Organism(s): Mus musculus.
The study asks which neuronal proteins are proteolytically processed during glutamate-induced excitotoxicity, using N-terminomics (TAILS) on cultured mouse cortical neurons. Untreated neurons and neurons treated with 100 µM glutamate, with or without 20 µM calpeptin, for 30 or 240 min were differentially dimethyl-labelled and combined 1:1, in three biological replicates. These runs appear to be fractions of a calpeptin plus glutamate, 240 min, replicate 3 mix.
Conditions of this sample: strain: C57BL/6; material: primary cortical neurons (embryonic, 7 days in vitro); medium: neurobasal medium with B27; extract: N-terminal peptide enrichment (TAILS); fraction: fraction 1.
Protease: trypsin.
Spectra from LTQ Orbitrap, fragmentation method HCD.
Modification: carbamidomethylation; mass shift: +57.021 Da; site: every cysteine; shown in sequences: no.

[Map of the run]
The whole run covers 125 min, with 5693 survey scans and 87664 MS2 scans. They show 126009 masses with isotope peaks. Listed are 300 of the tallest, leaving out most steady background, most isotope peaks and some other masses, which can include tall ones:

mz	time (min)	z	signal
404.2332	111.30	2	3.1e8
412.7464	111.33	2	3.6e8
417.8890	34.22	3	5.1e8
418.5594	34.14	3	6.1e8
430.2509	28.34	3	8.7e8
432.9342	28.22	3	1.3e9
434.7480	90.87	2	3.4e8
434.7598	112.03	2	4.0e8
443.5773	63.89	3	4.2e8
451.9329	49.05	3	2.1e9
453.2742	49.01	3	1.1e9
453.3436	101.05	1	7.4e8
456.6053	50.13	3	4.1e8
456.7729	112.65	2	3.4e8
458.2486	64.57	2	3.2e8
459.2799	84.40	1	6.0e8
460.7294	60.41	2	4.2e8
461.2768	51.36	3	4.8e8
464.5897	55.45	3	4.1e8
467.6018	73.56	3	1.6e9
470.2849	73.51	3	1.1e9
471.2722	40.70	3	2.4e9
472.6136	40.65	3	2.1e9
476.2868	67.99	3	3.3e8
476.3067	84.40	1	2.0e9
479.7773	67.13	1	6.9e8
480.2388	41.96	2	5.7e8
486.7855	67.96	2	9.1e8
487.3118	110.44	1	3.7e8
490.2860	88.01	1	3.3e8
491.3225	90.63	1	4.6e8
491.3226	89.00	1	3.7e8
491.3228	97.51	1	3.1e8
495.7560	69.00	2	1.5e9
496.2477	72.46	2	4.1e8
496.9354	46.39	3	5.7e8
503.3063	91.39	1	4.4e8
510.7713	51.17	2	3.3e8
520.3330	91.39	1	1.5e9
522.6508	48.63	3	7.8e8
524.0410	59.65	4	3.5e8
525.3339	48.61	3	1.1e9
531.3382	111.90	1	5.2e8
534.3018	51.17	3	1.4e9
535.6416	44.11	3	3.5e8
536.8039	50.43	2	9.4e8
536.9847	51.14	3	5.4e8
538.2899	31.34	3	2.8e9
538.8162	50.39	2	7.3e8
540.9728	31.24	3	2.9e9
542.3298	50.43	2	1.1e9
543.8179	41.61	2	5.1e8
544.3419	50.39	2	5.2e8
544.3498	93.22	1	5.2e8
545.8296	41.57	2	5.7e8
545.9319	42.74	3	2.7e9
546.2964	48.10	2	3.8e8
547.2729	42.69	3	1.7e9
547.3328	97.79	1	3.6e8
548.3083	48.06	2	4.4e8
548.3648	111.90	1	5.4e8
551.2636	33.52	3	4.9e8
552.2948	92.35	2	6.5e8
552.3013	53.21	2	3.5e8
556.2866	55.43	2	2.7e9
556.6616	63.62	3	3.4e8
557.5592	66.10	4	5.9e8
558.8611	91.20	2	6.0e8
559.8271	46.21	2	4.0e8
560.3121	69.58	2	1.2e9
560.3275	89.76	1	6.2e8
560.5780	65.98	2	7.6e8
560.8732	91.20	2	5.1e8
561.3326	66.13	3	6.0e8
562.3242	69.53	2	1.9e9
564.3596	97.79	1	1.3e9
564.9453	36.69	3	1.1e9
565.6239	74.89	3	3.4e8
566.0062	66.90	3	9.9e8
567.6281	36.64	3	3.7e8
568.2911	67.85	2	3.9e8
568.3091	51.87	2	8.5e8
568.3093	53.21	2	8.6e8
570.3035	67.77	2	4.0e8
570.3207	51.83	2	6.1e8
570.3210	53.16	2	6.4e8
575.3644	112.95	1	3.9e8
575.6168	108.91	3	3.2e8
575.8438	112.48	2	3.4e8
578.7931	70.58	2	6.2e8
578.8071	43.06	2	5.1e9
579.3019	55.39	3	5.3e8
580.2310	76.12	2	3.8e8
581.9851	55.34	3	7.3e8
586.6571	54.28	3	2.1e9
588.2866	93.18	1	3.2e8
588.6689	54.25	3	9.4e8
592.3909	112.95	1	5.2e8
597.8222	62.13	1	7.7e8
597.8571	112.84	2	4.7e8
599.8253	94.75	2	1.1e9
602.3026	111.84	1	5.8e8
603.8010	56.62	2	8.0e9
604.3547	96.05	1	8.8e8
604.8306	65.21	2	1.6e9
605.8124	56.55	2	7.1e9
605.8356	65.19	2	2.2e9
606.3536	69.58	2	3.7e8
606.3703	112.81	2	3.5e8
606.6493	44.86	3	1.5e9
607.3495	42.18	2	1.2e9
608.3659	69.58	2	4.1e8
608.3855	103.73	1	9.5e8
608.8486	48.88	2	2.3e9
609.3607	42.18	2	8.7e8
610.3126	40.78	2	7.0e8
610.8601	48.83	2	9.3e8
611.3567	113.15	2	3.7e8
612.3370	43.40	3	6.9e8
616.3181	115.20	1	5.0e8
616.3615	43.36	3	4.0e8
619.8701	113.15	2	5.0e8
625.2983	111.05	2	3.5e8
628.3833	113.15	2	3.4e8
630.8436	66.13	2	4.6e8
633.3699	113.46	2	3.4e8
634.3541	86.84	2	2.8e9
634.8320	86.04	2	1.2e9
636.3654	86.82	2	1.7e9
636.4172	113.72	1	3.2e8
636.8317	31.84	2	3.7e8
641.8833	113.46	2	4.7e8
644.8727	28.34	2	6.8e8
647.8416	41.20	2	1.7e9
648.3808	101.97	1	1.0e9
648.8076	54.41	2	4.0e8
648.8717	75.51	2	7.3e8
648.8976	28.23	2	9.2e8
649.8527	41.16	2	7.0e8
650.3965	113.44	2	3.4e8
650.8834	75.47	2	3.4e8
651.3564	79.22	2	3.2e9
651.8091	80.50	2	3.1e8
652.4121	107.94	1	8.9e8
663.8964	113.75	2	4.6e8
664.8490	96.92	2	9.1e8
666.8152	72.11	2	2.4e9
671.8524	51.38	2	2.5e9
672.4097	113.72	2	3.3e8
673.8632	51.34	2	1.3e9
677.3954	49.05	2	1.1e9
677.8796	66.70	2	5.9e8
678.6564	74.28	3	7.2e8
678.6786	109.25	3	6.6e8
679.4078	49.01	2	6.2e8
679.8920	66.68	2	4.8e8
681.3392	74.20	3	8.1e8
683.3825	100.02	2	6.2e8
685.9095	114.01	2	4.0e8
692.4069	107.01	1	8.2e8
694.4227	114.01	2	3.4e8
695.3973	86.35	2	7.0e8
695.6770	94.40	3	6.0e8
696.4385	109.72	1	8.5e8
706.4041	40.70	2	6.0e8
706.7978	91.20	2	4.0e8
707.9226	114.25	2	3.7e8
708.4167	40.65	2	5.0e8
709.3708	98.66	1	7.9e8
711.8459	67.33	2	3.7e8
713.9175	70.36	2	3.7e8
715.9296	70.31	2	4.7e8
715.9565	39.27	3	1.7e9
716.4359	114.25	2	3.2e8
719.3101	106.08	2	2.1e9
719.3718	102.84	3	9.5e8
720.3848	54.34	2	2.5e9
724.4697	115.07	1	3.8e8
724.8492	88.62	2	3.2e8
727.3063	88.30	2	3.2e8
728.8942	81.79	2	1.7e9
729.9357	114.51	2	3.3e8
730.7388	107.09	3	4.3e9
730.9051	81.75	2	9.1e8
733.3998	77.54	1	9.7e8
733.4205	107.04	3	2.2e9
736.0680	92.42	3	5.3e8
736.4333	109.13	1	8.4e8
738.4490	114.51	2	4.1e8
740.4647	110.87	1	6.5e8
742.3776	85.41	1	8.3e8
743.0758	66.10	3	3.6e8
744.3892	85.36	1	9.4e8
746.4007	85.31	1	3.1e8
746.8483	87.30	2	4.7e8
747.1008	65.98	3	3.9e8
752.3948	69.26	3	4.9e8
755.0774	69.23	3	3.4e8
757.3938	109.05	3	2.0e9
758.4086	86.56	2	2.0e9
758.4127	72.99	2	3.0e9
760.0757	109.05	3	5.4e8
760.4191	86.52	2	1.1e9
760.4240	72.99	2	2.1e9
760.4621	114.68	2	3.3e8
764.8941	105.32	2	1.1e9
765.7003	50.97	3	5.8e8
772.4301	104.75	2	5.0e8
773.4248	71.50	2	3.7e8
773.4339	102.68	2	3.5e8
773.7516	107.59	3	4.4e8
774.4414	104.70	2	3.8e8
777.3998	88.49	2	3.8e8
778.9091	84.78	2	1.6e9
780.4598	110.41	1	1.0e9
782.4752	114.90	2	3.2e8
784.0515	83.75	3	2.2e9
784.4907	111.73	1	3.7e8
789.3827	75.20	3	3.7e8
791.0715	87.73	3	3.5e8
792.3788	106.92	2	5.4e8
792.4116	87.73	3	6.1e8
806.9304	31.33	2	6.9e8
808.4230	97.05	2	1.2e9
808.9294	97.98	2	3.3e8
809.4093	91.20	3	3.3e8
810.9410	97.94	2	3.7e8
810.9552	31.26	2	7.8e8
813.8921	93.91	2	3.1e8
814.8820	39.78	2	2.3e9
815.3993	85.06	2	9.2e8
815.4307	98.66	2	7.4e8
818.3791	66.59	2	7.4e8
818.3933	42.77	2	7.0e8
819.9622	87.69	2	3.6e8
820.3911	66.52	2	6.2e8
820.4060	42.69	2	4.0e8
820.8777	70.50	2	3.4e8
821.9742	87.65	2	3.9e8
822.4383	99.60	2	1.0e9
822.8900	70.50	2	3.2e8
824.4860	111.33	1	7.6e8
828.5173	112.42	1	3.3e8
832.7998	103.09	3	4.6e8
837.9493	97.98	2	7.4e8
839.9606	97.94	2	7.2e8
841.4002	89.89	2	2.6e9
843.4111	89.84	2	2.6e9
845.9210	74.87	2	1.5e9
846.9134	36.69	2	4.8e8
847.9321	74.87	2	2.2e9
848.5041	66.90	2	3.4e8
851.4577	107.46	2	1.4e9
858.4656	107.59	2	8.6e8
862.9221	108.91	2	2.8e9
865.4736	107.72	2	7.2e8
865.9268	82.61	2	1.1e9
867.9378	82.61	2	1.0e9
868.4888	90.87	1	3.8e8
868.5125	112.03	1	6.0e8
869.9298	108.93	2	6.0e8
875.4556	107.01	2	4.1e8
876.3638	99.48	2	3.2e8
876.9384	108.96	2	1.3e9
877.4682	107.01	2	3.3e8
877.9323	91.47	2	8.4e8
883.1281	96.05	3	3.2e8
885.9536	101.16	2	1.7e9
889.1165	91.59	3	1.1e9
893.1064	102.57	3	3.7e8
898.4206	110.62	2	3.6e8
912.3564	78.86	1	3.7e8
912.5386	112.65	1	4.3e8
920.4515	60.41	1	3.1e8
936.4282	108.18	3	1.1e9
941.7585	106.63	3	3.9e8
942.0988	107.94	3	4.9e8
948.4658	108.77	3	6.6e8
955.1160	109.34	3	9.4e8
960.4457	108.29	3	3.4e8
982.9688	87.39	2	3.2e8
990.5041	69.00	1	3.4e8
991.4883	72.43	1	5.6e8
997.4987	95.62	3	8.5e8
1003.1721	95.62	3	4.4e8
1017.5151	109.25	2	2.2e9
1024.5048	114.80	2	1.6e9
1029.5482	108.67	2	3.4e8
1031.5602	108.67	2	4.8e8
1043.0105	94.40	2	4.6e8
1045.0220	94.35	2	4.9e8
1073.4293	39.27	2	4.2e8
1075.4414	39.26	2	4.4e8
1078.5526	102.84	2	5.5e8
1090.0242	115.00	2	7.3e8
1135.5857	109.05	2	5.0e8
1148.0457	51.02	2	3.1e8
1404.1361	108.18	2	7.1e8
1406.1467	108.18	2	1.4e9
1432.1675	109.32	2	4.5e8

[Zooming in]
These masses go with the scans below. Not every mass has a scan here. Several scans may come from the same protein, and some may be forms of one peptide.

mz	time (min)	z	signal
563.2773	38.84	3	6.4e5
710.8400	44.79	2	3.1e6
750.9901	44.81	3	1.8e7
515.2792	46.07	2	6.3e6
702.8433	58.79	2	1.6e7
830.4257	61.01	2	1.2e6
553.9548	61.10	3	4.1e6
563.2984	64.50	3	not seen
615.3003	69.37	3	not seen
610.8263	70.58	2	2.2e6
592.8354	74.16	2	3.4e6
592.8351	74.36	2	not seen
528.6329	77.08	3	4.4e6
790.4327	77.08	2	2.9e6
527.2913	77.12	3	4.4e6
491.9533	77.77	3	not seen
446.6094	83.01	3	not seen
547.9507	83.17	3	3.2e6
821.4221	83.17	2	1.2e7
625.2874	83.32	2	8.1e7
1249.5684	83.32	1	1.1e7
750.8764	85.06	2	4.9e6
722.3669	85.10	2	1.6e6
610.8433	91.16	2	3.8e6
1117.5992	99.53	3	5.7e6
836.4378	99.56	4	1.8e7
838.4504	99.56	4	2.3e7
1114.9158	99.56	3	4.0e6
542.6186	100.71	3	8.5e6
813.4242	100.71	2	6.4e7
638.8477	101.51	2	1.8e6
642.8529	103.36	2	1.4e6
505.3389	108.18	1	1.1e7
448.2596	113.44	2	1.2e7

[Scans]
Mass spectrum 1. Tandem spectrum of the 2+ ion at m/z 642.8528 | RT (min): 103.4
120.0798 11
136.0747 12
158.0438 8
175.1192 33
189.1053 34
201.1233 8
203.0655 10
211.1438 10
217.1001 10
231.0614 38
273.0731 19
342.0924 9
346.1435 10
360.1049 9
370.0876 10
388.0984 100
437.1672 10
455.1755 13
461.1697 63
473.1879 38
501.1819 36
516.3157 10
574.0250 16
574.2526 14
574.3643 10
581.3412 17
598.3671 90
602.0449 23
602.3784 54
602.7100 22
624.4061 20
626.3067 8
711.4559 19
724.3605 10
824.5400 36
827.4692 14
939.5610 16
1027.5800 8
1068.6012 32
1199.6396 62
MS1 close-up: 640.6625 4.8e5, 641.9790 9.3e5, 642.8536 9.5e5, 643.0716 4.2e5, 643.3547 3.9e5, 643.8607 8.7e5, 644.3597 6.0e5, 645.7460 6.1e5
Best candidate: [+28.0313]-GMEDLIPLVNR, probable
Protein: Dynamin-1 (Dnm1, P39053)
Fragment ions:
mz,ion
175.1192,y1+
189.1053,a2+
211.1438,internal-IP
217.1001,b2+
346.1435,b3+
461.1697,b4+
574.2526,b5+
581.3412,y5-NH3+
598.3671,y5+
711.4559,y6+
824.5400,y7+
939.5610,y8+
1068.6012,y9+
1199.6396,y10+

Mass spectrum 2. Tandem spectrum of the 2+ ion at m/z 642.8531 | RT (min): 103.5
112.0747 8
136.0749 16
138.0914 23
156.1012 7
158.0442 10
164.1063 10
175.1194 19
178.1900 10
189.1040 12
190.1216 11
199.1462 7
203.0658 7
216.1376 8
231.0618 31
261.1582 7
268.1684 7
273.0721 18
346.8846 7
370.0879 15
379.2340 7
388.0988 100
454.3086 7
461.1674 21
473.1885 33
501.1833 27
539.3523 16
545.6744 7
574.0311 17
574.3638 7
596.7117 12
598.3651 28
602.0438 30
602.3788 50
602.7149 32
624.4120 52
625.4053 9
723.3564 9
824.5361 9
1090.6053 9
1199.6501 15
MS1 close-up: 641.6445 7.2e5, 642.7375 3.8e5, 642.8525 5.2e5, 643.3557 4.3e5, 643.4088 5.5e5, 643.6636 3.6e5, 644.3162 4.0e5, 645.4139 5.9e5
Best candidate: [+28.0313]-GMEDLIPLVNR, possible
Protein: Dynamin-1 (Dnm1, P39053), if the peptide is right
Fragment ions:
mz,ion
175.1194,y1+
189.1040,a2+
461.1674,b4+
598.3651,y5+
824.5361,y7+
1199.6501,y10+

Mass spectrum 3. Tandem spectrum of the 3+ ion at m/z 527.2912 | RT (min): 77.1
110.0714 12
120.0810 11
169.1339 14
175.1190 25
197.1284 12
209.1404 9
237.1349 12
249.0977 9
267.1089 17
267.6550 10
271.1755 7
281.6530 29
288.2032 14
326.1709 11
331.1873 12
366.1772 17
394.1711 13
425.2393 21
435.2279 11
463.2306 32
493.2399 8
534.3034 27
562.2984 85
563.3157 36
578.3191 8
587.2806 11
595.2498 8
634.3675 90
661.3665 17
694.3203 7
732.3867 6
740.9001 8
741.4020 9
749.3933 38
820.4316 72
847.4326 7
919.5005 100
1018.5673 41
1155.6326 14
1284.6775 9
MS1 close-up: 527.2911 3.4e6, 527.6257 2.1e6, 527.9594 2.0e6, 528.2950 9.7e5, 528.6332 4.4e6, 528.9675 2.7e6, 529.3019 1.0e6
Best candidate: [+28.0313]-APVEHVVADAGAFLR, probable
Protein: RNA-binding protein NOB1 (Nob1, Q8BW10)
Fragment ions:
mz,ion
110.0714,immonium H
120.0810,immonium F
169.1339,a2+
175.1190,y1+
197.1284,b2+
209.1404,internal-HV-CO
237.1349,internal-HV
249.0977,internal-EH-H2O
267.1089,internal-EH
271.1755,y2-NH3+
281.6530,b5++
288.2032,y2+
326.1709,internal-PVE
331.1873,b6++
366.1772,internal-VEH
425.2393,b4+
463.2306,internal-PVEH
534.3034,a5+
562.2984,b5+
578.3191,y11++
634.3675,y6+
661.3665,b6+
732.3867,y14-NH3++
740.9001,y14++
741.4020,y14++ M+1
749.3933,y7+
820.4316,y8+
919.5005,y9+
1018.5673,y10+
1155.6326,y11+
1284.6775,y12+

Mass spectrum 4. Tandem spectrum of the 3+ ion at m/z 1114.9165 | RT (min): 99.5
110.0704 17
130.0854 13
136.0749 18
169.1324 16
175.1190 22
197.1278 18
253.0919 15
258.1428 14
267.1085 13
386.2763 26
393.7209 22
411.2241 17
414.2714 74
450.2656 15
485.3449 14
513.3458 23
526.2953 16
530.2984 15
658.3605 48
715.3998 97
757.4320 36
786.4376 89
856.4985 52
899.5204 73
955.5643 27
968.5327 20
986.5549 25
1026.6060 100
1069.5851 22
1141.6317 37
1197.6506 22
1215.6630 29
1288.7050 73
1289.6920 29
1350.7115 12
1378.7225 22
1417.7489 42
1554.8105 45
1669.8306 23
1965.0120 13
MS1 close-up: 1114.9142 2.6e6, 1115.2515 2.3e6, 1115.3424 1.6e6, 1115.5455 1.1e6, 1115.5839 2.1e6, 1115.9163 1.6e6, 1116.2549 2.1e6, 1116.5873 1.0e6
Best candidate: [+28.0313]-ASAK[+28.0313]VSDAISTQYPVVDHEFDAVVVGAGGAGLR, probable
Protein: Succinate dehydrogenase [ubiquinone] flavoprotein subunit, mitochondrial (Sdha, Q8K2B3)
Fragment ions:
mz,ion
110.0704,immonium H
136.0749,immonium Y
169.1324,internal-PV-CO
175.1190,y1+
197.1278,internal-PV
253.0919,internal-DH
258.1428,b3+
267.1085,internal-HE
386.2763,a4+
393.7209,b8++
411.2241,internal-PVVD
414.2714,b4+
450.2656,b9++
485.3449,a5+
513.3458,b5+
530.2984,y6+
658.3605,y8+
715.3998,b7+
757.4320,y9+
786.4376,b8+
856.4985,y10+
899.5204,b9+
955.5643,y11+
968.5327,b10-H2O+
986.5549,b10+
1026.6060,y12+
1069.5851,b11-H2O+
1141.6317,y13+
1197.6506,b12-H2O+
1215.6630,b12+
1288.7050,y14+
1378.7225,b13+
1417.7489,y15+
1554.8105,y16+
1669.8306,y17+
1965.0120,y20+

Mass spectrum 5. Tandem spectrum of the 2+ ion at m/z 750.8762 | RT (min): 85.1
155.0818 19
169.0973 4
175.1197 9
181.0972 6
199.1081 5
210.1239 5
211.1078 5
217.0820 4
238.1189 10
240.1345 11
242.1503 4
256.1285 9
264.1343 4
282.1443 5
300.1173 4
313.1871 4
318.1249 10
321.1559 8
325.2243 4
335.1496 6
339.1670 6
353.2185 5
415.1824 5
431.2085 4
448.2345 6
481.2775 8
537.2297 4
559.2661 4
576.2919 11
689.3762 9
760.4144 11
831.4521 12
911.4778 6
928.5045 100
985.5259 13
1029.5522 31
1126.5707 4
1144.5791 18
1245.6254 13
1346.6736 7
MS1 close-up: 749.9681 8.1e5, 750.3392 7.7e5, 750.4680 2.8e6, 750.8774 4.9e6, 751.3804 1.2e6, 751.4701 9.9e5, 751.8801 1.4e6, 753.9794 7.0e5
Best candidate: GPTTDTPAAIQICR, confident
Protein: Isoform A of Cytosolic acyl coenzyme A thioester hydrolase (Acot7, Q91V12-2) (or a close relative)
Fragment ions:
mz,ion
155.0818,b2+
169.0973,internal-PA
175.1197,y1+
181.0972,internal-PT-H2O
199.1081,internal-PT
217.0820,internal-TD
238.1189,b3-H2O+
240.1345,internal-PAA
242.1503,internal-IQ
256.1285,b3+
313.1871,internal-AIQ
318.1249,y2-NH3+
335.1496,y2+
339.1670,b4-H2O+
353.2185,internal-PAAI
415.1824,internal-PTTD
431.2085,y3-NH3+
448.2345,y3+
481.2775,internal-PAAIQ
559.2661,y4-NH3+
576.2919,y4+
689.3762,y5+
760.4144,y6+
831.4521,y7+
911.4778,y8-NH3+
928.5045,y8+
1029.5522,y9+
1126.5707,y10-H2O+
1144.5791,y10+
1245.6254,y11+
1346.6736,y12+

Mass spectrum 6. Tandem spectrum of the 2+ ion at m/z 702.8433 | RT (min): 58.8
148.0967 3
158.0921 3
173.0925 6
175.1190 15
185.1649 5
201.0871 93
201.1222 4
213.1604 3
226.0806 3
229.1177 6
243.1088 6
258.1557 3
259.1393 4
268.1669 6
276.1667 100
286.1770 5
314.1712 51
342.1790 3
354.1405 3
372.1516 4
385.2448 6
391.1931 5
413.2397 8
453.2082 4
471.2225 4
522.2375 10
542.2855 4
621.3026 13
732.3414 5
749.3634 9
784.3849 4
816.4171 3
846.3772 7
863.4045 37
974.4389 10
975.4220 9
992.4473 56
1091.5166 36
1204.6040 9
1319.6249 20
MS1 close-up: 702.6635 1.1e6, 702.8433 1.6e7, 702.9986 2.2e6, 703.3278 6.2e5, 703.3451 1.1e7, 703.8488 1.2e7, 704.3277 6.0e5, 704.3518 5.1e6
Best candidate: unidentified

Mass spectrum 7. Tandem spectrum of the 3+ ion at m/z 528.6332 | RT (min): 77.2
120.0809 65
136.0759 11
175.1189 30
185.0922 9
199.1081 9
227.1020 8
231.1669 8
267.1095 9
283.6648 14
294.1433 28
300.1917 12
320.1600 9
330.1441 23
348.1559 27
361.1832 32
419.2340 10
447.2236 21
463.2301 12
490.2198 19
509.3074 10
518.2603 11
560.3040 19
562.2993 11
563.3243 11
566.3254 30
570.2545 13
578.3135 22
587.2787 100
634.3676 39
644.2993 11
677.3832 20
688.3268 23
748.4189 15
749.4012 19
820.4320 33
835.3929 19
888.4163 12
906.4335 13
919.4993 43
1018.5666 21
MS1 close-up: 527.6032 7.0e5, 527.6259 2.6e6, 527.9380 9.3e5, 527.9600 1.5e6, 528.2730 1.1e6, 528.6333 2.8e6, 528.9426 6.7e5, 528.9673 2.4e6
Against scan 3, this peptide measures about 4.03 Da heavier. Recurring here: scan 3's y1+, y6+, y7+, y8+, y9+, y10+ and y11++. Moved by the same mass, divided by the ion's charge: scan 3's b5+ to 566.3254, b5++ to 283.6648.
Best candidate: [+32.0564]-APVEHVVADAGAFLR, probable
Protein: RNA-binding protein NOB1 (Nob1, Q8BW10)
Fragment ions:
mz,ion
120.0809,immonium F
175.1189,y1+
283.6648,b5++
463.2301,internal-PVEH
562.2993,internal-PVEHV
563.3243,y5+
566.3254,b5+
578.3135,y11++
634.3676,y6+
749.4012,y7+
820.4320,y8+
919.4993,y9+
1018.5666,y10+

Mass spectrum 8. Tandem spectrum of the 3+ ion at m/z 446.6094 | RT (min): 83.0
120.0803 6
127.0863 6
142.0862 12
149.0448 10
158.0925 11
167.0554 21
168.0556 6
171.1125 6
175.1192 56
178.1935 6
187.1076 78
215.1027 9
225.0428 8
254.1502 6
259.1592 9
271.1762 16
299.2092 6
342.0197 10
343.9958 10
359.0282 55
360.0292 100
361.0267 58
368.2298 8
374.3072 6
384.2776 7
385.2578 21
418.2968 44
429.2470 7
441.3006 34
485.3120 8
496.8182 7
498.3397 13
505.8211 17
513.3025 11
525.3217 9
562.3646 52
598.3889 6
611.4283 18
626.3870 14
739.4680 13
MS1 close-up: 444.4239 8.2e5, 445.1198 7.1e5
Best candidate: DVLENK[+28.0313]LLPLR, probable
Protein: Dynamin-1 (Dnm1, P39053) (or a close relative)
Fragment ions:
mz,ion
158.0925,y1-NH3+
175.1192,y1+
187.1076,a2+
215.1027,b2+
271.1762,y2-NH3+
368.2298,y3-NH3+
384.2776,y6++
385.2578,y3+
441.3006,y7++
496.8182,y8-H2O++
498.3397,y4+
505.8211,y8++
513.3025,internal-LENK[+28.0313]
562.3646,y9++
611.4283,y5+

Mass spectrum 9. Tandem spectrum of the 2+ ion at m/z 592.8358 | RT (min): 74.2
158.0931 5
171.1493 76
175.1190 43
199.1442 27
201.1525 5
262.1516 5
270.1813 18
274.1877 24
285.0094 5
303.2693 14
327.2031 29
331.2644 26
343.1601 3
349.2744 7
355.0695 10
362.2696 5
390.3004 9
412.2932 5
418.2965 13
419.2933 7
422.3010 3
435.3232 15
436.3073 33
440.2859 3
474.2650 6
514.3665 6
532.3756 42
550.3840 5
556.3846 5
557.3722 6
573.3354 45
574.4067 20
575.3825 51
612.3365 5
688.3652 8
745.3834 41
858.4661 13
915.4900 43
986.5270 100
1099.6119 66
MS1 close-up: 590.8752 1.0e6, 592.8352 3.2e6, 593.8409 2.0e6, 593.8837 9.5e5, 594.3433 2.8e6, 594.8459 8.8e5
Best candidate: [+28.0313]-GIAGLGDVAEVR, probable
Protein: Glycogen phosphorylase, brain form (Pygb, Q8CI94)
Fragment ions:
mz,ion
158.0931,y1-NH3+
171.1493,a2+
175.1190,y1+
199.1442,b2+
270.1813,b3+
274.1877,y2+
327.2031,b4+
343.1601,internal-GLGD
412.2932,a5+
440.2859,b5+
474.2650,y4+
573.3354,y5+
612.3365,b7+
688.3652,y6+
745.3834,y7+
858.4661,y8+
915.4900,y9+
986.5270,y10+
1099.6119,y11+

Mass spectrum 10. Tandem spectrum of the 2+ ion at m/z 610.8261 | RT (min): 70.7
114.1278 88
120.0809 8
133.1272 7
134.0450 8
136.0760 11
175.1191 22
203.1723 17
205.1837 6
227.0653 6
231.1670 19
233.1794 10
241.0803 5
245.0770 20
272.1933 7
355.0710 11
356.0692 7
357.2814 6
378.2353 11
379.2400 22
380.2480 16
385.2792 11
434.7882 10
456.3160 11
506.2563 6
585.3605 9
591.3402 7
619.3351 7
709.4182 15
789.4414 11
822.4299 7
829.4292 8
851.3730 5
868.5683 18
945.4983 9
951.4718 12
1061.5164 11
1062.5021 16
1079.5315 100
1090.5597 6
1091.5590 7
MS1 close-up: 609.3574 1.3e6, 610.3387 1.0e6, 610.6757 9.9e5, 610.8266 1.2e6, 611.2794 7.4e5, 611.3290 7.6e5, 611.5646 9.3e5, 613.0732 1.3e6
Best candidate: [+28.0313]-LQEVFGCAIR, possible
Protein: Arginine--tRNA ligase, cytoplasmic (Rars1, Q9D0I9), if the peptide is right
Fragment ions:
mz,ion
114.1278,a1+
120.0809,immonium F
175.1191,y1+
822.4299,y7+
951.4718,y8+
1061.5164,y9-H2O+
1062.5021,y9-NH3+
1079.5315,y9+

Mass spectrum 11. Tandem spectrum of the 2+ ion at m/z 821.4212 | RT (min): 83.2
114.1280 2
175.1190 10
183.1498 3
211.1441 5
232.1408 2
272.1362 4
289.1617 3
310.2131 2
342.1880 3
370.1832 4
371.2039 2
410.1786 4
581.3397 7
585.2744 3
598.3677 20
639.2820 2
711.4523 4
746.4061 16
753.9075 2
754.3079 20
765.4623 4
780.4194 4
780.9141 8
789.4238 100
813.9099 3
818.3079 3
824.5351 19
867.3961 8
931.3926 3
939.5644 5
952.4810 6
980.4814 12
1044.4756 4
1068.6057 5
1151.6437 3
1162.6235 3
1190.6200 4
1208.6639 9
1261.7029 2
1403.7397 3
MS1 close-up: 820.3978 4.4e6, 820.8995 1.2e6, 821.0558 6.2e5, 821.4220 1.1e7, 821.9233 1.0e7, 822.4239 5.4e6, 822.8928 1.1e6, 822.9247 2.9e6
Relative to scan 1, the neutral mass is about 357.14 Da heavier. The peaks in common include that scan's y1+, y5+, y6+, y7+, y8+ and y9+. Moved by the same mass: that scan's b4+ to 818.3079 (b7+ here), b5+ to 931.3926 (b8+ here).
Best candidate: [+42.0106]-GNRGM[+15.9949]EDLIPLVNR, confident
Protein: Dynamin-1 (Dnm1, P39053)
Fragment ions:
mz,ion
175.1190,y1+
272.1362,y2-NH3+
289.1617,y2+
310.2131,internal-PLV
342.1880,a3+
370.1832,b3+
371.2039,y3-NH3+
410.1786,b4-NH3+
581.3397,y5-NH3+
598.3677,y5+
639.2820,b6-CH4SO+
711.4523,y6+
754.3079,b7-CH4SO+
789.4238,prec-CH4SO++
818.3079,b7+
824.5351,y7+
867.3961,b8-CH4SO+
931.3926,b8+
939.5644,y8+
980.4814,b9-CH4SO+
1044.4756,b9+
1068.6057,y9+
1151.6437,y10-CH4SO+
1190.6200,b11-CH4SO+
1208.6639,y11-CH4SO+

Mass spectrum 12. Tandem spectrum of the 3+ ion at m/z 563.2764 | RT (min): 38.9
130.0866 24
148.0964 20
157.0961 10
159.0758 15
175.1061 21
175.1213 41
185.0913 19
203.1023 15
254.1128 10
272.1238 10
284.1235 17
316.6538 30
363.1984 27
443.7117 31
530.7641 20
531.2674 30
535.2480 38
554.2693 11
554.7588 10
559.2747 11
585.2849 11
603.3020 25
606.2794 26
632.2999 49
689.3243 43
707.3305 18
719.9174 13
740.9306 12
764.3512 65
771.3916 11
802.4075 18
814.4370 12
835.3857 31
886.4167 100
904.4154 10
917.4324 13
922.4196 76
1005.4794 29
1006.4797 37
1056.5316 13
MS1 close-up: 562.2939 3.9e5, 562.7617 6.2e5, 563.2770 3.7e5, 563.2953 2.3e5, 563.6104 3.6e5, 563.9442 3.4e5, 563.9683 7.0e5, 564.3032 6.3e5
Best candidate: [-17.0265]-QHRPTPADLGPGDTSR, confident
Protein: Centrosomal protein of 170 kDa protein B (Cep170b, Q80U49)
Fragment ions:
mz,ion
175.1213,y1+
203.1023,b3++
284.1235,internal-PAD
316.6538,y6++
363.1984,y3+
443.7117,b8++
535.2480,y5+
585.2849,b5-H2O+
603.3020,b5+
632.2999,y6+
689.3243,y7+
771.3916,b7+
802.4075,y8+
886.4167,b8+
917.4324,y9+
1056.5316,b10+

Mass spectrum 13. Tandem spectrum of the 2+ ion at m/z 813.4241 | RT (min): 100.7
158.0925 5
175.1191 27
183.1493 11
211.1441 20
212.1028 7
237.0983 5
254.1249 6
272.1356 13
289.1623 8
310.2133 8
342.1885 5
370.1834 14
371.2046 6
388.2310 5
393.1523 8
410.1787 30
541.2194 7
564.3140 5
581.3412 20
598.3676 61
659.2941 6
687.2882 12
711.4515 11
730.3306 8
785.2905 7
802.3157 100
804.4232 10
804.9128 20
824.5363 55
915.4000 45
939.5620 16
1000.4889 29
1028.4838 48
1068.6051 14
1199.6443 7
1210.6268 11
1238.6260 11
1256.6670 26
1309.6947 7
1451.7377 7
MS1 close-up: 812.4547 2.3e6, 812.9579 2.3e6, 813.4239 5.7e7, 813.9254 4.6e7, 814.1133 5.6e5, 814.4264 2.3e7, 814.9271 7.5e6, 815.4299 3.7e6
Against scan 11, this peptide measures about 15.99 Da lighter. Shared peaks include scan 11's b3+, y1+, y2+, y5+, y6+, y7+, y8+ and y9+. Shifted by that mass: scan 11's b7+ to 802.3157, b8+ to 915.4000, b9+ to 1028.4838.
Best candidate: [+42.0106]-GNRGMEDLIPLVNR, confident
Protein: Dynamin-1 (Dnm1, P39053)
Fragment ions:
mz,ion
158.0925,y1-NH3+
175.1191,y1+
183.1493,internal-IP-CO
211.1441,internal-IP
272.1356,y2-NH3+
289.1623,y2+
310.2133,internal-PLV
342.1885,a3+
370.1834,b3+
371.2046,y3-NH3+
388.2310,y3+
393.1523,b7-NH3++
410.1787,b4-NH3+
541.2194,b5-NH3+
581.3412,y5-NH3+
598.3676,y5+
659.2941,a6+
687.2882,b6+
711.4515,y6+
785.2905,b7-NH3+
802.3157,b7+
804.4232,prec-H2O++
804.9128,prec-NH3++
824.5363,y7+
915.4000,b8+
939.5620,y8+
1000.4889,a9+
1028.4838,b9+
1068.6051,y9+
1199.6443,y10+
1210.6268,a11+
1238.6260,b11+
1256.6670,y11+
1451.7377,b13+

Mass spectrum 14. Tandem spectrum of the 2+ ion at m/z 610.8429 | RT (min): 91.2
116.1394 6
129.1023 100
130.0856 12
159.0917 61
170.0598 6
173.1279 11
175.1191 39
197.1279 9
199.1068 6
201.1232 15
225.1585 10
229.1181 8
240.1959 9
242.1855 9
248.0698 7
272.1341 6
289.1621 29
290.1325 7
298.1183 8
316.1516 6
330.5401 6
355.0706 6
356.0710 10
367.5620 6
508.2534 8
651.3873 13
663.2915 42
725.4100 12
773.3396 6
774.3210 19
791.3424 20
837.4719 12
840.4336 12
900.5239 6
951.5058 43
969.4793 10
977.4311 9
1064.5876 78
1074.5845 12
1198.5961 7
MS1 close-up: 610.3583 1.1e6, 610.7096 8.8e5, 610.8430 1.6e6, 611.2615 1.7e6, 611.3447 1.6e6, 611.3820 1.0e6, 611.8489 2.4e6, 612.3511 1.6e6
Best candidate: [+28.0313]-QINWTVLYR, probable
Protein: Large ribosomal subunit protein eL24 (Rpl24, Q8BP67)
Fragment ions:
mz,ion
129.1023,a1+
159.0917,immonium W
173.1279,internal-TV-CO
175.1191,y1+
201.1232,internal-TV
242.1855,a2+
651.3873,y5+
837.4719,y6+
951.5058,y7+
1064.5876,y8+

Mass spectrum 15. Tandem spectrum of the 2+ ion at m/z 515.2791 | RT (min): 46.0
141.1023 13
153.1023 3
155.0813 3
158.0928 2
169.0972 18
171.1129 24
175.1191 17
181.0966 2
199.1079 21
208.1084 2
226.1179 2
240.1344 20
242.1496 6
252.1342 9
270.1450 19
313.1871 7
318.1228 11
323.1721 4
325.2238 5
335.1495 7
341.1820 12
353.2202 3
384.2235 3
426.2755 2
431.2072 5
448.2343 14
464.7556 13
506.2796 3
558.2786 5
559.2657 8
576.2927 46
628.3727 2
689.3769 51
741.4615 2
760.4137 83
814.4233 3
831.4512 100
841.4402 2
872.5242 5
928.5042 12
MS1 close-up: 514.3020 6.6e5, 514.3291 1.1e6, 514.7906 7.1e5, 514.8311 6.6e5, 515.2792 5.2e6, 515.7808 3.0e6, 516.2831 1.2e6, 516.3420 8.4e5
Against scan 5, this peptide measures about 471.19 Da lighter. The peaks in common include scan 5's y1+, y2+, y3+, y4+, y5+, y6+, y7+ and y8+.
Best candidate: TPAAIQICR, confident
Protein: Isoform A of Cytosolic acyl coenzyme A thioester hydrolase (Acot7, Q91V12-2) (or a close relative)
Fragment ions:
mz,ion
141.1023,internal-PA-CO
158.0928,y1-NH3+
169.0972,internal-PA
171.1129,a2+
175.1191,y1+
181.0966,b2-H2O+
199.1079,b2+
240.1344,internal-PAA
242.1496,a3+
252.1342,b3-H2O+
270.1450,b3+
313.1871,a4+
318.1228,y2-NH3+
323.1721,b4-H2O+
335.1495,y2+
341.1820,b4+
353.2202,internal-PAAI
384.2235,internal-AAIQ
431.2072,y3-NH3+
448.2343,y3+
464.7556,y8++
506.2796,prec-H2O++
558.2786,y4-H2O+
559.2657,y4-NH3+
576.2927,y4+
689.3769,y5+
760.4137,y6+
814.4233,y7-NH3+
831.4512,y7+
928.5042,y8+

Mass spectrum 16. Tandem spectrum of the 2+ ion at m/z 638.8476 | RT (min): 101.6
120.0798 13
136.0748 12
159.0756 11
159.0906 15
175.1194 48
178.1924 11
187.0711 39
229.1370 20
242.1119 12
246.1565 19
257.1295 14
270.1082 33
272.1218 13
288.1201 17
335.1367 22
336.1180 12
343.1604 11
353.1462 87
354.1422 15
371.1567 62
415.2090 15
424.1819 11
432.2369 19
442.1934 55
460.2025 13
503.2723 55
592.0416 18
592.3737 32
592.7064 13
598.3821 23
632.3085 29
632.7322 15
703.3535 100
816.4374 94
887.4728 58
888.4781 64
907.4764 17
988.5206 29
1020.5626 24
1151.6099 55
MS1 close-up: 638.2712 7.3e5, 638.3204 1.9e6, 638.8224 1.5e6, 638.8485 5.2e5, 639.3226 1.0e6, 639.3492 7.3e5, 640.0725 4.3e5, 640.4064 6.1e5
Best candidate: [+28.0313]-PMILGYWNVR, possible
Protein: Glutathione S-transferase Mu 1 (Gstm1, P10649), if the peptide is right
Fragment ions:
mz,ion
136.0748,immonium Y
159.0906,immonium W
175.1194,y1+
229.1370,a2+
257.1295,b2+
907.4764,y7+
1020.5626,y8+
1151.6099,y9+

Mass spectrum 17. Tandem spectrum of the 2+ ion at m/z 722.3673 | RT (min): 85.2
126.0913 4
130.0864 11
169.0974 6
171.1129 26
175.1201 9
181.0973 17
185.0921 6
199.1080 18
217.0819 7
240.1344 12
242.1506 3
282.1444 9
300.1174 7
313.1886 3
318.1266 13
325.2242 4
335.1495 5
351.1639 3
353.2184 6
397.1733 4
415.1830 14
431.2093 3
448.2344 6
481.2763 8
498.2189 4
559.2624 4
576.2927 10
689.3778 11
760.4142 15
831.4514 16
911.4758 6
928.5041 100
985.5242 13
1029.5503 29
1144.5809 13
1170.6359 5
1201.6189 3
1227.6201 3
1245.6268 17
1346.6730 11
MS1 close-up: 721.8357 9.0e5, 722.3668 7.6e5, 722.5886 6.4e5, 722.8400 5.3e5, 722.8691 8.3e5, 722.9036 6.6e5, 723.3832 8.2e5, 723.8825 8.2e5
Relative to scan 5, this peptide measures about 57.02 Da lighter. Recurring here: scan 5's y5+, y6+, y7+, y8+, y9+, y10+, y11+ and y12+. Moved by the same mass: scan 5's b3+ to 199.1080 (b2+ here).
Best candidate: PTTDTPAAIQICR, confident
Protein: Isoform A of Cytosolic acyl coenzyme A thioester hydrolase (Acot7, Q91V12-2) (or a close relative)
Fragment ions:
mz,ion
169.0974,internal-PA
171.1129,a2+
175.1201,y1+
181.0973,b2-H2O+
199.1080,b2+
217.0819,internal-TD
240.1344,internal-PAA
242.1506,internal-IQ
282.1444,b3-H2O+
313.1886,internal-AIQ
318.1266,y2-NH3+
335.1495,y2+
353.2184,internal-PAAI
397.1733,b4-H2O+
415.1830,b4+
431.2093,y3-NH3+
448.2344,y3+
481.2763,internal-PAAIQ
498.2189,b5-H2O+
559.2624,y4-NH3+
576.2927,y4+
689.3778,y5+
760.4142,y6+
831.4514,y7+
911.4758,y8-NH3+
928.5041,y8+
1029.5503,y9+
1144.5809,y10+
1227.6201,y11-H2O+
1245.6268,y11+
1346.6730,y12+

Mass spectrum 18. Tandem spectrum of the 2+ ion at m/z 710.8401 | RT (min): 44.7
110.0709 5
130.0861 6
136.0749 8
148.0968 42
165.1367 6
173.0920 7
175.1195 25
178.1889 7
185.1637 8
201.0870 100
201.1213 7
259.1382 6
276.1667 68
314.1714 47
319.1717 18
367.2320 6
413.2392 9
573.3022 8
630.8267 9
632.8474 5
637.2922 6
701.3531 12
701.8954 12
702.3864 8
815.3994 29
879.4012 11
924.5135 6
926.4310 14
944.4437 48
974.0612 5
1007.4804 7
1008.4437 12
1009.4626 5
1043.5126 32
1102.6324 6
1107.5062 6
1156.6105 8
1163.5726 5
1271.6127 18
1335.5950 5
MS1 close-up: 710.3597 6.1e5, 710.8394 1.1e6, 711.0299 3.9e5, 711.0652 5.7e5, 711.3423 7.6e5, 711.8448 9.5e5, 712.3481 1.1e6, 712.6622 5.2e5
Best candidate: no reliable match

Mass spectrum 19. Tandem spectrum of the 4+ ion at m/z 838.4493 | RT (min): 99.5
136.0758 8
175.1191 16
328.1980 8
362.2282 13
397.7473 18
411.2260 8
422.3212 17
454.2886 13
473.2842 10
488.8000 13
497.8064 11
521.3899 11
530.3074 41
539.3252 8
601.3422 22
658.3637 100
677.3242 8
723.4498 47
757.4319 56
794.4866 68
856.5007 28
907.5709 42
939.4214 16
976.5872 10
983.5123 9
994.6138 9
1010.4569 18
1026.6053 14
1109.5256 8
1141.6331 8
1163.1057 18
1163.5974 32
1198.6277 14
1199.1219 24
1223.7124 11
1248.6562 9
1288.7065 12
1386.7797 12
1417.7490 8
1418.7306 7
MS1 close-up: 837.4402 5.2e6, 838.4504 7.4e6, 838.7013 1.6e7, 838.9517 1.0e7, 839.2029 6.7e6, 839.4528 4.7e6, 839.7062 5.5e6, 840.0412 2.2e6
Relative to scan 4, this peptide measures about 8.04 Da heavier. Shared peaks include scan 4's y6+, y8+, y9+, y10+, y12+, y13+, y14+ and y15+. Shifted by that mass, divided by the ion's charge: that scan's b4+ to 422.3212, b5+ to 521.3899, b7+ to 723.4498, b8+ to 794.4866, b8++ to 397.7473.
Best candidate: [+32.0564]-ASAK[+32.0564]VSDAISTQYPVVDHEFDAVVVGAGGAGLR, probable
Protein: Succinate dehydrogenase [ubiquinone] flavoprotein subunit, mitochondrial (Sdha, Q8K2B3)
Fragment ions:
mz,ion
136.0758,immonium Y
175.1191,y1+
328.1980,y3-NH3+
362.2282,b7++
397.7473,b8++
411.2260,internal-PVVD
422.3212,b4+
454.2886,b9++
473.2842,y5+
488.8000,b10-H2O++
497.8064,b10++
521.3899,b5+
530.3074,y6+
539.3252,b11-H2O++
601.3422,y7+
658.3637,y8+
677.3242,internal-PVVDHE
723.4498,b7+
757.4319,y9+
794.4866,b8+
856.5007,y10+
907.5709,b9+
976.5872,b10-H2O+
1026.6053,y12+
1141.6331,y13+
1163.1057,b21++
1163.5974,b21++ M+1
1223.7124,b12+
1288.7065,y14+
1386.7797,b13+
1417.7490,y15+

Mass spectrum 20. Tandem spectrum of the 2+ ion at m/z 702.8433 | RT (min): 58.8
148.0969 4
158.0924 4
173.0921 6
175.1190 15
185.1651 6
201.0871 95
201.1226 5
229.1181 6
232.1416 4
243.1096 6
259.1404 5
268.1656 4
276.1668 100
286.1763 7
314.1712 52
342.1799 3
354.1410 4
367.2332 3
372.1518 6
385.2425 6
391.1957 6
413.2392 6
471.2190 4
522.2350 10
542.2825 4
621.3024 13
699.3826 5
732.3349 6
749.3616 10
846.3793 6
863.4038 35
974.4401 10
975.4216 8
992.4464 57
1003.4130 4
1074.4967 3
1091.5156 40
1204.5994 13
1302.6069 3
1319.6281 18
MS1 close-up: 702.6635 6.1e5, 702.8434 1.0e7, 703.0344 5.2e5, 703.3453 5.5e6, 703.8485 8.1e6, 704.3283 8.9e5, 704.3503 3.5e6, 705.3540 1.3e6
Best candidate: none found

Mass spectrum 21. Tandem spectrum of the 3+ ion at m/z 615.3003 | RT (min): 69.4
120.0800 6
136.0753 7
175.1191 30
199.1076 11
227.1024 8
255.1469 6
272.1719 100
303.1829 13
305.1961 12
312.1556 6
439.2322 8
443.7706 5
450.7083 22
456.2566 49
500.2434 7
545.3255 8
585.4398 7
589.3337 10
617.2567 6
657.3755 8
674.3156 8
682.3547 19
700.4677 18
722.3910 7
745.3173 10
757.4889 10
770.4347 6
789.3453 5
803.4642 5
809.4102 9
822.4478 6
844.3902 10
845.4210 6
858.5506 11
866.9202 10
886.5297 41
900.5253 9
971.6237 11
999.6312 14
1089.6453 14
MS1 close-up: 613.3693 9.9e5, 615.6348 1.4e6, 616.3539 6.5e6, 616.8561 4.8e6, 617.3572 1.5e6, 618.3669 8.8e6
Best candidate: [+28.0313]-PDSWDK[+28.0313]DVYPEPPSR, possible
Protein: NADH dehydrogenase [ubiquinone] 1 beta subcomplex subunit 10 (Ndufb10, Q9DCS9), if the peptide is right
Fragment ions:
mz,ion
136.0753,immonium Y
175.1191,y1+
439.2322,y4-NH3+
450.7083,b7++
456.2566,y4+
500.2434,b8++
682.3547,y6+
845.4210,y7+

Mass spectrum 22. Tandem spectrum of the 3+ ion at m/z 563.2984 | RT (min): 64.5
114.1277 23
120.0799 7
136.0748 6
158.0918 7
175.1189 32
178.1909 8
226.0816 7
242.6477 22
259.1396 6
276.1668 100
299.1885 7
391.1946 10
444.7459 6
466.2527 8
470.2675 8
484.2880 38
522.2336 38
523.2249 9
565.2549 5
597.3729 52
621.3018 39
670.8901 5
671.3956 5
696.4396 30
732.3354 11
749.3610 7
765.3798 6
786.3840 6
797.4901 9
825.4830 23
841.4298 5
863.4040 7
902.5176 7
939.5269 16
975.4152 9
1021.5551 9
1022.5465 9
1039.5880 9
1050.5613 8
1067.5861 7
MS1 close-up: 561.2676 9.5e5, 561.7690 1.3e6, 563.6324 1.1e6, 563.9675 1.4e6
Best candidate: IR[+28.0313]ADIVENQVMDTR, probable
Protein: Glutathione S-transferase Mu 1 (Gstm1, P10649)
Fragment ions:
mz,ion
158.0918,y1-NH3+
175.1189,y1+
242.6477,b4++
259.1396,y2-NH3+
276.1668,y2+
299.1885,b5++
391.1946,y3+
470.2675,b8++
484.2880,b4+
522.2336,y4+
597.3729,b5+
621.3018,y5+
696.4396,b6+
732.3354,y6-NH3+
749.3610,y6+
797.4901,a7+
825.4830,b7+
863.4040,y7+
939.5269,b8+
975.4152,y8-NH3+
1039.5880,a9+
1050.5613,b9-NH3+
1067.5861,b9+

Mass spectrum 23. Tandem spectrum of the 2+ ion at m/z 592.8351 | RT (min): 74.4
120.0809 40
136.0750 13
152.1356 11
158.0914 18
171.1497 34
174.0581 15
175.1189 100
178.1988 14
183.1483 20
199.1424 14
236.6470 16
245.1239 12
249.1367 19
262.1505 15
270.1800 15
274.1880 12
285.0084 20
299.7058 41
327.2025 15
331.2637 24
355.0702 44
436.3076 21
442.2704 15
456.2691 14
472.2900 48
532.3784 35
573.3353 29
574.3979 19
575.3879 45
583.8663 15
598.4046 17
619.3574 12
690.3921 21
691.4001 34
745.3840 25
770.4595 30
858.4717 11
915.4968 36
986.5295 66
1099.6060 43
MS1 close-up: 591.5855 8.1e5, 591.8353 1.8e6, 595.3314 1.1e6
Same precursor as scan 9 and at about the same time. Recurring here: that scan's y1+, y2+, y5+, y7+, y8+, y9+, y10+ and y11+.
Best candidate: [+28.0313]-GIAGLGDVAEVR, probable
Protein: Glycogen phosphorylase, brain form (Pygb, Q8CI94)
Fragment ions:
mz,ion
158.0914,y1-NH3+
171.1497,a2+
175.1189,y1+
199.1424,b2+
270.1800,b3+
274.1880,y2+
327.2025,b4+
573.3353,y5+
745.3840,y7+
858.4717,y8+
915.4968,y9+
986.5295,y10+
1099.6060,y11+

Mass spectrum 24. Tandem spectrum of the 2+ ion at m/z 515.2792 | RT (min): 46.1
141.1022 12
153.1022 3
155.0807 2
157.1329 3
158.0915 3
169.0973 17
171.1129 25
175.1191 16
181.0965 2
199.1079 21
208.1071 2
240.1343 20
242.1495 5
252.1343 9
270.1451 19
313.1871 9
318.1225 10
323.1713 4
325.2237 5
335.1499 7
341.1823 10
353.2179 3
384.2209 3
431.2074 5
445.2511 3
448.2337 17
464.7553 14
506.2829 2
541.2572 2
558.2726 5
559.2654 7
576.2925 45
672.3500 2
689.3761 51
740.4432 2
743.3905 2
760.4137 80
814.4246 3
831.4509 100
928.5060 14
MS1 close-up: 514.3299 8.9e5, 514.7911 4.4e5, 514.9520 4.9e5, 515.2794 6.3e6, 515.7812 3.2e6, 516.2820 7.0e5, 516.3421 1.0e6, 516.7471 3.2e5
The same precursor as scan 15 and at about the same time. Shared peaks include scan 15's y2+, y3+, y4+, y5+, y6+, y7+, y8+ and y8++.
Best candidate: TPAAIQICR, confident
Protein: Isoform A of Cytosolic acyl coenzyme A thioester hydrolase (Acot7, Q91V12-2) (or a close relative)
Fragment ions:
mz,ion
141.1022,internal-PA-CO
158.0915,y1-NH3+
169.0973,internal-PA
171.1129,a2+
175.1191,y1+
181.0965,b2-H2O+
199.1079,b2+
240.1343,internal-PAA
242.1495,a3+
252.1343,b3-H2O+
270.1451,b3+
313.1871,a4+
318.1225,y2-NH3+
323.1713,b4-H2O+
335.1499,y2+
341.1823,b4+
353.2179,internal-PAAI
431.2074,y3-NH3+
448.2337,y3+
464.7553,y8++
559.2654,y4-NH3+
576.2925,y4+
672.3500,y5-NH3+
689.3761,y5+
743.3905,y6-NH3+
760.4137,y6+
814.4246,y7-NH3+
831.4509,y7+
928.5060,y8+

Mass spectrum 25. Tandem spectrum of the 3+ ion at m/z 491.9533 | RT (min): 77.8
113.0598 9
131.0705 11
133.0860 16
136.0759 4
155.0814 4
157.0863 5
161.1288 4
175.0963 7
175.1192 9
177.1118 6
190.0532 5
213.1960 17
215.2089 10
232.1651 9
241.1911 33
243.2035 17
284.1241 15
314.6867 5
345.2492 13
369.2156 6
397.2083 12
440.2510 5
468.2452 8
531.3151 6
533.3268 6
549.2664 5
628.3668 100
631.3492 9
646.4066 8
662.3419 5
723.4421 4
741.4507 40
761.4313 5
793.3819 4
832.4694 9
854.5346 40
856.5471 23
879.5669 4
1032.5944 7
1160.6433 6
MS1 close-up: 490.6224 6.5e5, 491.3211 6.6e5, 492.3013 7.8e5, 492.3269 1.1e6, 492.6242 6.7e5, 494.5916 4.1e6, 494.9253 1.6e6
Best candidate: [+28.0313]-AITGASLADIMAK[+28.0313]R, possible
Protein: Large ribosomal subunit protein eL24 (Rpl24, Q8BP67), if the peptide is right
Fragment ions:
mz,ion
175.1192,y1+
533.3268,y4+
631.3492,y12++
646.4066,y5+
761.4313,y6+
832.4694,y7+
1032.5944,y9+
1160.6433,y11+

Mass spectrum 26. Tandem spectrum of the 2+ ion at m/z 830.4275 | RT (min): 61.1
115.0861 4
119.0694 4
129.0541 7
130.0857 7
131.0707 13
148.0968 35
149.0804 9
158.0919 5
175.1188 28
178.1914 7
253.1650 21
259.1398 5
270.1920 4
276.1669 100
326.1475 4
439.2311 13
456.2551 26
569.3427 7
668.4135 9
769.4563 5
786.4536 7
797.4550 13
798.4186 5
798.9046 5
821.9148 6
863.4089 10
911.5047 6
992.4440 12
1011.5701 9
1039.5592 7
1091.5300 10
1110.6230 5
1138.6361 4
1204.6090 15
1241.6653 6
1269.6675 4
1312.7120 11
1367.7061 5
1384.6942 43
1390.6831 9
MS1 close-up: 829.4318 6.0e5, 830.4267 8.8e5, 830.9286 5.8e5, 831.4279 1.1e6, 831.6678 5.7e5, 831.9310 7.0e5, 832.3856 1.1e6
Against scan 22, the neutral mass is about 28.03 Da lighter. The peaks in common include that scan's y1+, y2+ and y7+. Shifted by that mass: scan 22's b4+ to 456.2551, b5+ to 569.3427, b6+ to 668.4135, b7+ to 797.4550, b8+ to 911.5047.
Best candidate: IRADIVENQVMDTR, confident
Protein: Glutathione S-transferase Mu 1 (Gstm1, P10649)
Fragment ions:
mz,ion
158.0919,y1-NH3+
175.1188,y1+
253.1650,b2-NH3+
259.1398,y2-NH3+
270.1920,b2+
276.1669,y2+
439.2311,b4-NH3+
456.2551,b4+
569.3427,b5+
668.4135,b6+
769.4563,a7+
797.4550,b7+
821.9148,prec-NH3++
863.4089,y7+
911.5047,b8+
992.4440,y8+
1039.5592,b9+
1091.5300,y9+
1138.6361,b10+
1204.6090,y10+
1241.6653,a11+
1269.6675,b11+
1384.6942,b12+
1390.6831,y12+

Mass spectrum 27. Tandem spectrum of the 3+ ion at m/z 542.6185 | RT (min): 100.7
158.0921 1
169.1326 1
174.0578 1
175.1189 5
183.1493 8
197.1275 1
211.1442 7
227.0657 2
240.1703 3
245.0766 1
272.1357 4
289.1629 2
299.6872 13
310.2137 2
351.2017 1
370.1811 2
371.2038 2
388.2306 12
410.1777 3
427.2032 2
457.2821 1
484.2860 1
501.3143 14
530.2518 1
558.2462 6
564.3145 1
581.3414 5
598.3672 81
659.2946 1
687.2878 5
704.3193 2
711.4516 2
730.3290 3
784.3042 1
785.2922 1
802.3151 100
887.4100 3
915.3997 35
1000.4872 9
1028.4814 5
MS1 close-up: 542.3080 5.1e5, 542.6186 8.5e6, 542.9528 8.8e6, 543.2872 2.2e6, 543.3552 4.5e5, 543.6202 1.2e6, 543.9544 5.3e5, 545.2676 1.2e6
The same neutral mass as scan 13, at another charge and at about the same time. Recurring here: scan 13's b7+, b8+, b9+, y1+, y2+, y3+, y5+ and y6+.
Best candidate: [+42.0106]-GNRGMEDLIPLVNR, confident
Protein: Dynamin-1 (Dnm1, P39053)
Fragment ions:
mz,ion
158.0921,y1-NH3+
175.1189,y1+
183.1493,internal-IP-CO
211.1442,internal-IP
227.0657,internal-ED-H2O
245.0766,internal-ED
272.1357,y2-NH3+
289.1629,y2+
299.6872,y5++
310.2137,internal-PLV
370.1811,b3+
371.2038,y3-NH3+
388.2306,y3+
410.1777,b4-NH3+
427.2032,b4+
484.2860,y4-NH3+
501.3143,y4+
530.2518,a5+
558.2462,b5+
581.3414,y5-NH3+
598.3672,y5+
659.2946,a6+
687.2878,b6+
711.4516,y6+
784.3042,b7-H2O+
785.2922,b7-NH3+
802.3151,b7+
887.4100,a8+
915.3997,b8+
1000.4872,a9+
1028.4814,b9+

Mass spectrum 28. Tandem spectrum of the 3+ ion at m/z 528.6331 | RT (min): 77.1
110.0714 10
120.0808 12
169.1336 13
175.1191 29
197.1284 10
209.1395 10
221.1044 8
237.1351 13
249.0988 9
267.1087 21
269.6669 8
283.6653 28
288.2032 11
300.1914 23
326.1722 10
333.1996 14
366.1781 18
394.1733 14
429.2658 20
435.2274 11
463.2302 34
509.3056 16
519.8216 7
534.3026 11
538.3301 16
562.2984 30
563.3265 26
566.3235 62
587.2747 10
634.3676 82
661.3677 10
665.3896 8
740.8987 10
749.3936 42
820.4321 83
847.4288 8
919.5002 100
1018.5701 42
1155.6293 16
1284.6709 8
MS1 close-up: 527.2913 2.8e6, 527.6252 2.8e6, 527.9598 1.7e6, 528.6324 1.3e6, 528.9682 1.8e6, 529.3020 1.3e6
The same precursor as scan 7 and at about the same time. The peaks in common include that scan's b5++, y1+, y5+, y6+, y7+, y8+, y9+ and y10+.
Best candidate: [+32.0564]-APVEHVVADAGAFLR, probable
Protein: RNA-binding protein NOB1 (Nob1, Q8BW10)
Fragment ions:
mz,ion
110.0714,immonium H
120.0808,immonium F
169.1336,internal-PV-CO
175.1191,y1+
197.1284,internal-PV
209.1395,internal-HV-CO
237.1351,internal-HV
249.0988,internal-EH-H2O
267.1087,internal-EH
283.6653,b5++
288.2032,y2+
326.1722,internal-PVE
333.1996,b6++
366.1781,internal-VEH
429.2658,b4+
463.2302,internal-PVEH
538.3301,a5+
562.2984,internal-PVEHV
563.3265,y5+
566.3235,b5+
634.3676,y6+
661.3677,internal-PVEHVV
665.3896,b6+
740.8987,y14++
749.3936,y7+
820.4321,y8+
919.5002,y9+
1018.5701,y10+
1155.6293,y11+
1284.6709,y12+

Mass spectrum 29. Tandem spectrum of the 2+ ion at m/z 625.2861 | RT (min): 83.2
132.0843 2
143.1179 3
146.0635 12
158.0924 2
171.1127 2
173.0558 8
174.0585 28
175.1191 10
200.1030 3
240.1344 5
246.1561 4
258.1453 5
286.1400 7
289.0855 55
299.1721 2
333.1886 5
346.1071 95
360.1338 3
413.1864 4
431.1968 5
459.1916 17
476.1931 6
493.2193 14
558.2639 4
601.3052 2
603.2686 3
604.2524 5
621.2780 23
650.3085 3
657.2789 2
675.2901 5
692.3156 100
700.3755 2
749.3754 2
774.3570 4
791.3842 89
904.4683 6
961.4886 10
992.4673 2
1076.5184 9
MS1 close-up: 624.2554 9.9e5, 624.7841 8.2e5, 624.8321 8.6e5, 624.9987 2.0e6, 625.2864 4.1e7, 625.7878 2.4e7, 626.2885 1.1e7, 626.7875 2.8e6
Best candidate: [+42.0106]-MDGLVAQCSAR, confident
Protein: Arginine--tRNA ligase, cytoplasmic (Rars1, Q9D0I9)
Fragment ions:
mz,ion
143.1179,internal-GL-CO
146.0635,a1+
158.0924,y1-NH3+
171.1127,internal-GL
173.0558,internal-DG
174.0585,b1+
175.1191,y1+
200.1030,internal-AQ
246.1561,y2+
286.1400,internal-DGL
289.0855,b2+
299.1721,internal-VAQ
333.1886,y3+
346.1071,b3+
360.1338,internal-AQC
431.1968,a4+
459.1916,b4+
476.1931,y4-NH3+
493.2193,y4+
558.2639,b5+
603.2686,y5-H2O+
604.2524,y5-NH3+
621.2780,y5+
675.2901,y6-NH3+
692.3156,y6+
774.3570,y7-NH3+
791.3842,y7+
904.4683,y8+
961.4886,y9+
1076.5184,y10+

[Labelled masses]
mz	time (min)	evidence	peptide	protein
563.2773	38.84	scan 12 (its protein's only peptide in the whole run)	[-17.0265]-QHRPTPADLGPGDTSR	Cep170b (rests on one peptide)
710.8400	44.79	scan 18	unassigned	-
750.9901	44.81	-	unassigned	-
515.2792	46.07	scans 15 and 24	TPAAIQICR	Acot7 (or a close relative)
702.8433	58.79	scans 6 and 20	unassigned	-
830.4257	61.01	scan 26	IRADIVENQVMDTR	Gstm1
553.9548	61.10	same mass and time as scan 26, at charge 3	IRADIVENQVMDTR	Gstm1
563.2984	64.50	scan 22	IR[+28.0313]ADIVENQVMDTR	Gstm1
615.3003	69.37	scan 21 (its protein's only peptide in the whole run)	[+28.0313]-PDSWDK[+28.0313]DVYPEPPSR (only a guess)	Ndufb10, if the peptide is right (rests on one peptide)
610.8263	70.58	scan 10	[+28.0313]-LQEVFGCAIR (only a guess)	Rars1, if the peptide is right
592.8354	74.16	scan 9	[+28.0313]-GIAGLGDVAEVR	Pygb
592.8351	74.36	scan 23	[+28.0313]-GIAGLGDVAEVR	Pygb
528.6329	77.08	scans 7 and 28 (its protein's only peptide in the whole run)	[+32.0564]-APVEHVVADAGAFLR	Nob1 (rests on one peptide)
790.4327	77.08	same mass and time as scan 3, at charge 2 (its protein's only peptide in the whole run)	[+28.0313]-APVEHVVADAGAFLR	Nob1 (rests on one peptide)
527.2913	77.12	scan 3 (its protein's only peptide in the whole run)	[+28.0313]-APVEHVVADAGAFLR	Nob1 (rests on one peptide)
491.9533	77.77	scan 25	[+28.0313]-AITGASLADIMAK[+28.0313]R (only a guess)	Rpl24, if the peptide is right
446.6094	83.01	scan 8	DVLENK[+28.0313]LLPLR	Dnm1 (or a close relative)
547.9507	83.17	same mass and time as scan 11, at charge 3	[+42.0106]-GNRGM[+15.9949]EDLIPLVNR	Dnm1
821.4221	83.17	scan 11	[+42.0106]-GNRGM[+15.9949]EDLIPLVNR	Dnm1
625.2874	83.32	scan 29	[+42.0106]-MDGLVAQCSAR	Rars1
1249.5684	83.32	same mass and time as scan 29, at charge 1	[+42.0106]-MDGLVAQCSAR	Rars1
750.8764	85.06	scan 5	GPTTDTPAAIQICR	Acot7 (or a close relative)
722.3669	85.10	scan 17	PTTDTPAAIQICR	Acot7 (or a close relative)
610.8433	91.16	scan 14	[+28.0313]-QINWTVLYR	Rpl24
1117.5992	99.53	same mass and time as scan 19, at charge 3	[+32.0564]-ASAK[+32.0564]VSDAISTQYPVVDHEFDAVVVGAGGAGLR	Sdha
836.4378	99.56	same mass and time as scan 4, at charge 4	[+28.0313]-ASAK[+28.0313]VSDAISTQYPVVDHEFDAVVVGAGGAGLR	Sdha
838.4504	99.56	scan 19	[+32.0564]-ASAK[+32.0564]VSDAISTQYPVVDHEFDAVVVGAGGAGLR	Sdha
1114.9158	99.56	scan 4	[+28.0313]-ASAK[+28.0313]VSDAISTQYPVVDHEFDAVVVGAGGAGLR	Sdha
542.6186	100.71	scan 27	[+42.0106]-GNRGMEDLIPLVNR	Dnm1
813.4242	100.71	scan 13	[+42.0106]-GNRGMEDLIPLVNR	Dnm1
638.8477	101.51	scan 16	[+28.0313]-PMILGYWNVR (only a guess)	Gstm1, if the peptide is right
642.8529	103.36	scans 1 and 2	[+28.0313]-GMEDLIPLVNR	Dnm1
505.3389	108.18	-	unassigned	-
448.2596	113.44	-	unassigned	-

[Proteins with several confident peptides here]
- Scans 1, 8, 11, 13 and 27: 3 peptides of Dynamin-1 (Dnm1, P39053). These scans cover residues 2-15 and 218-228 of its 867 residues. 1 of the peptides could also come from a close relative. Scan 2 may belong here too.
- Scans 5, 15, 17 and 24: 3 peptides of Isoform A of Cytosolic acyl coenzyme A thioester hydrolase (Acot7, Q91V12-2). These scans cover residues 3-16 of its 338 residues. Each could also come from a close relative.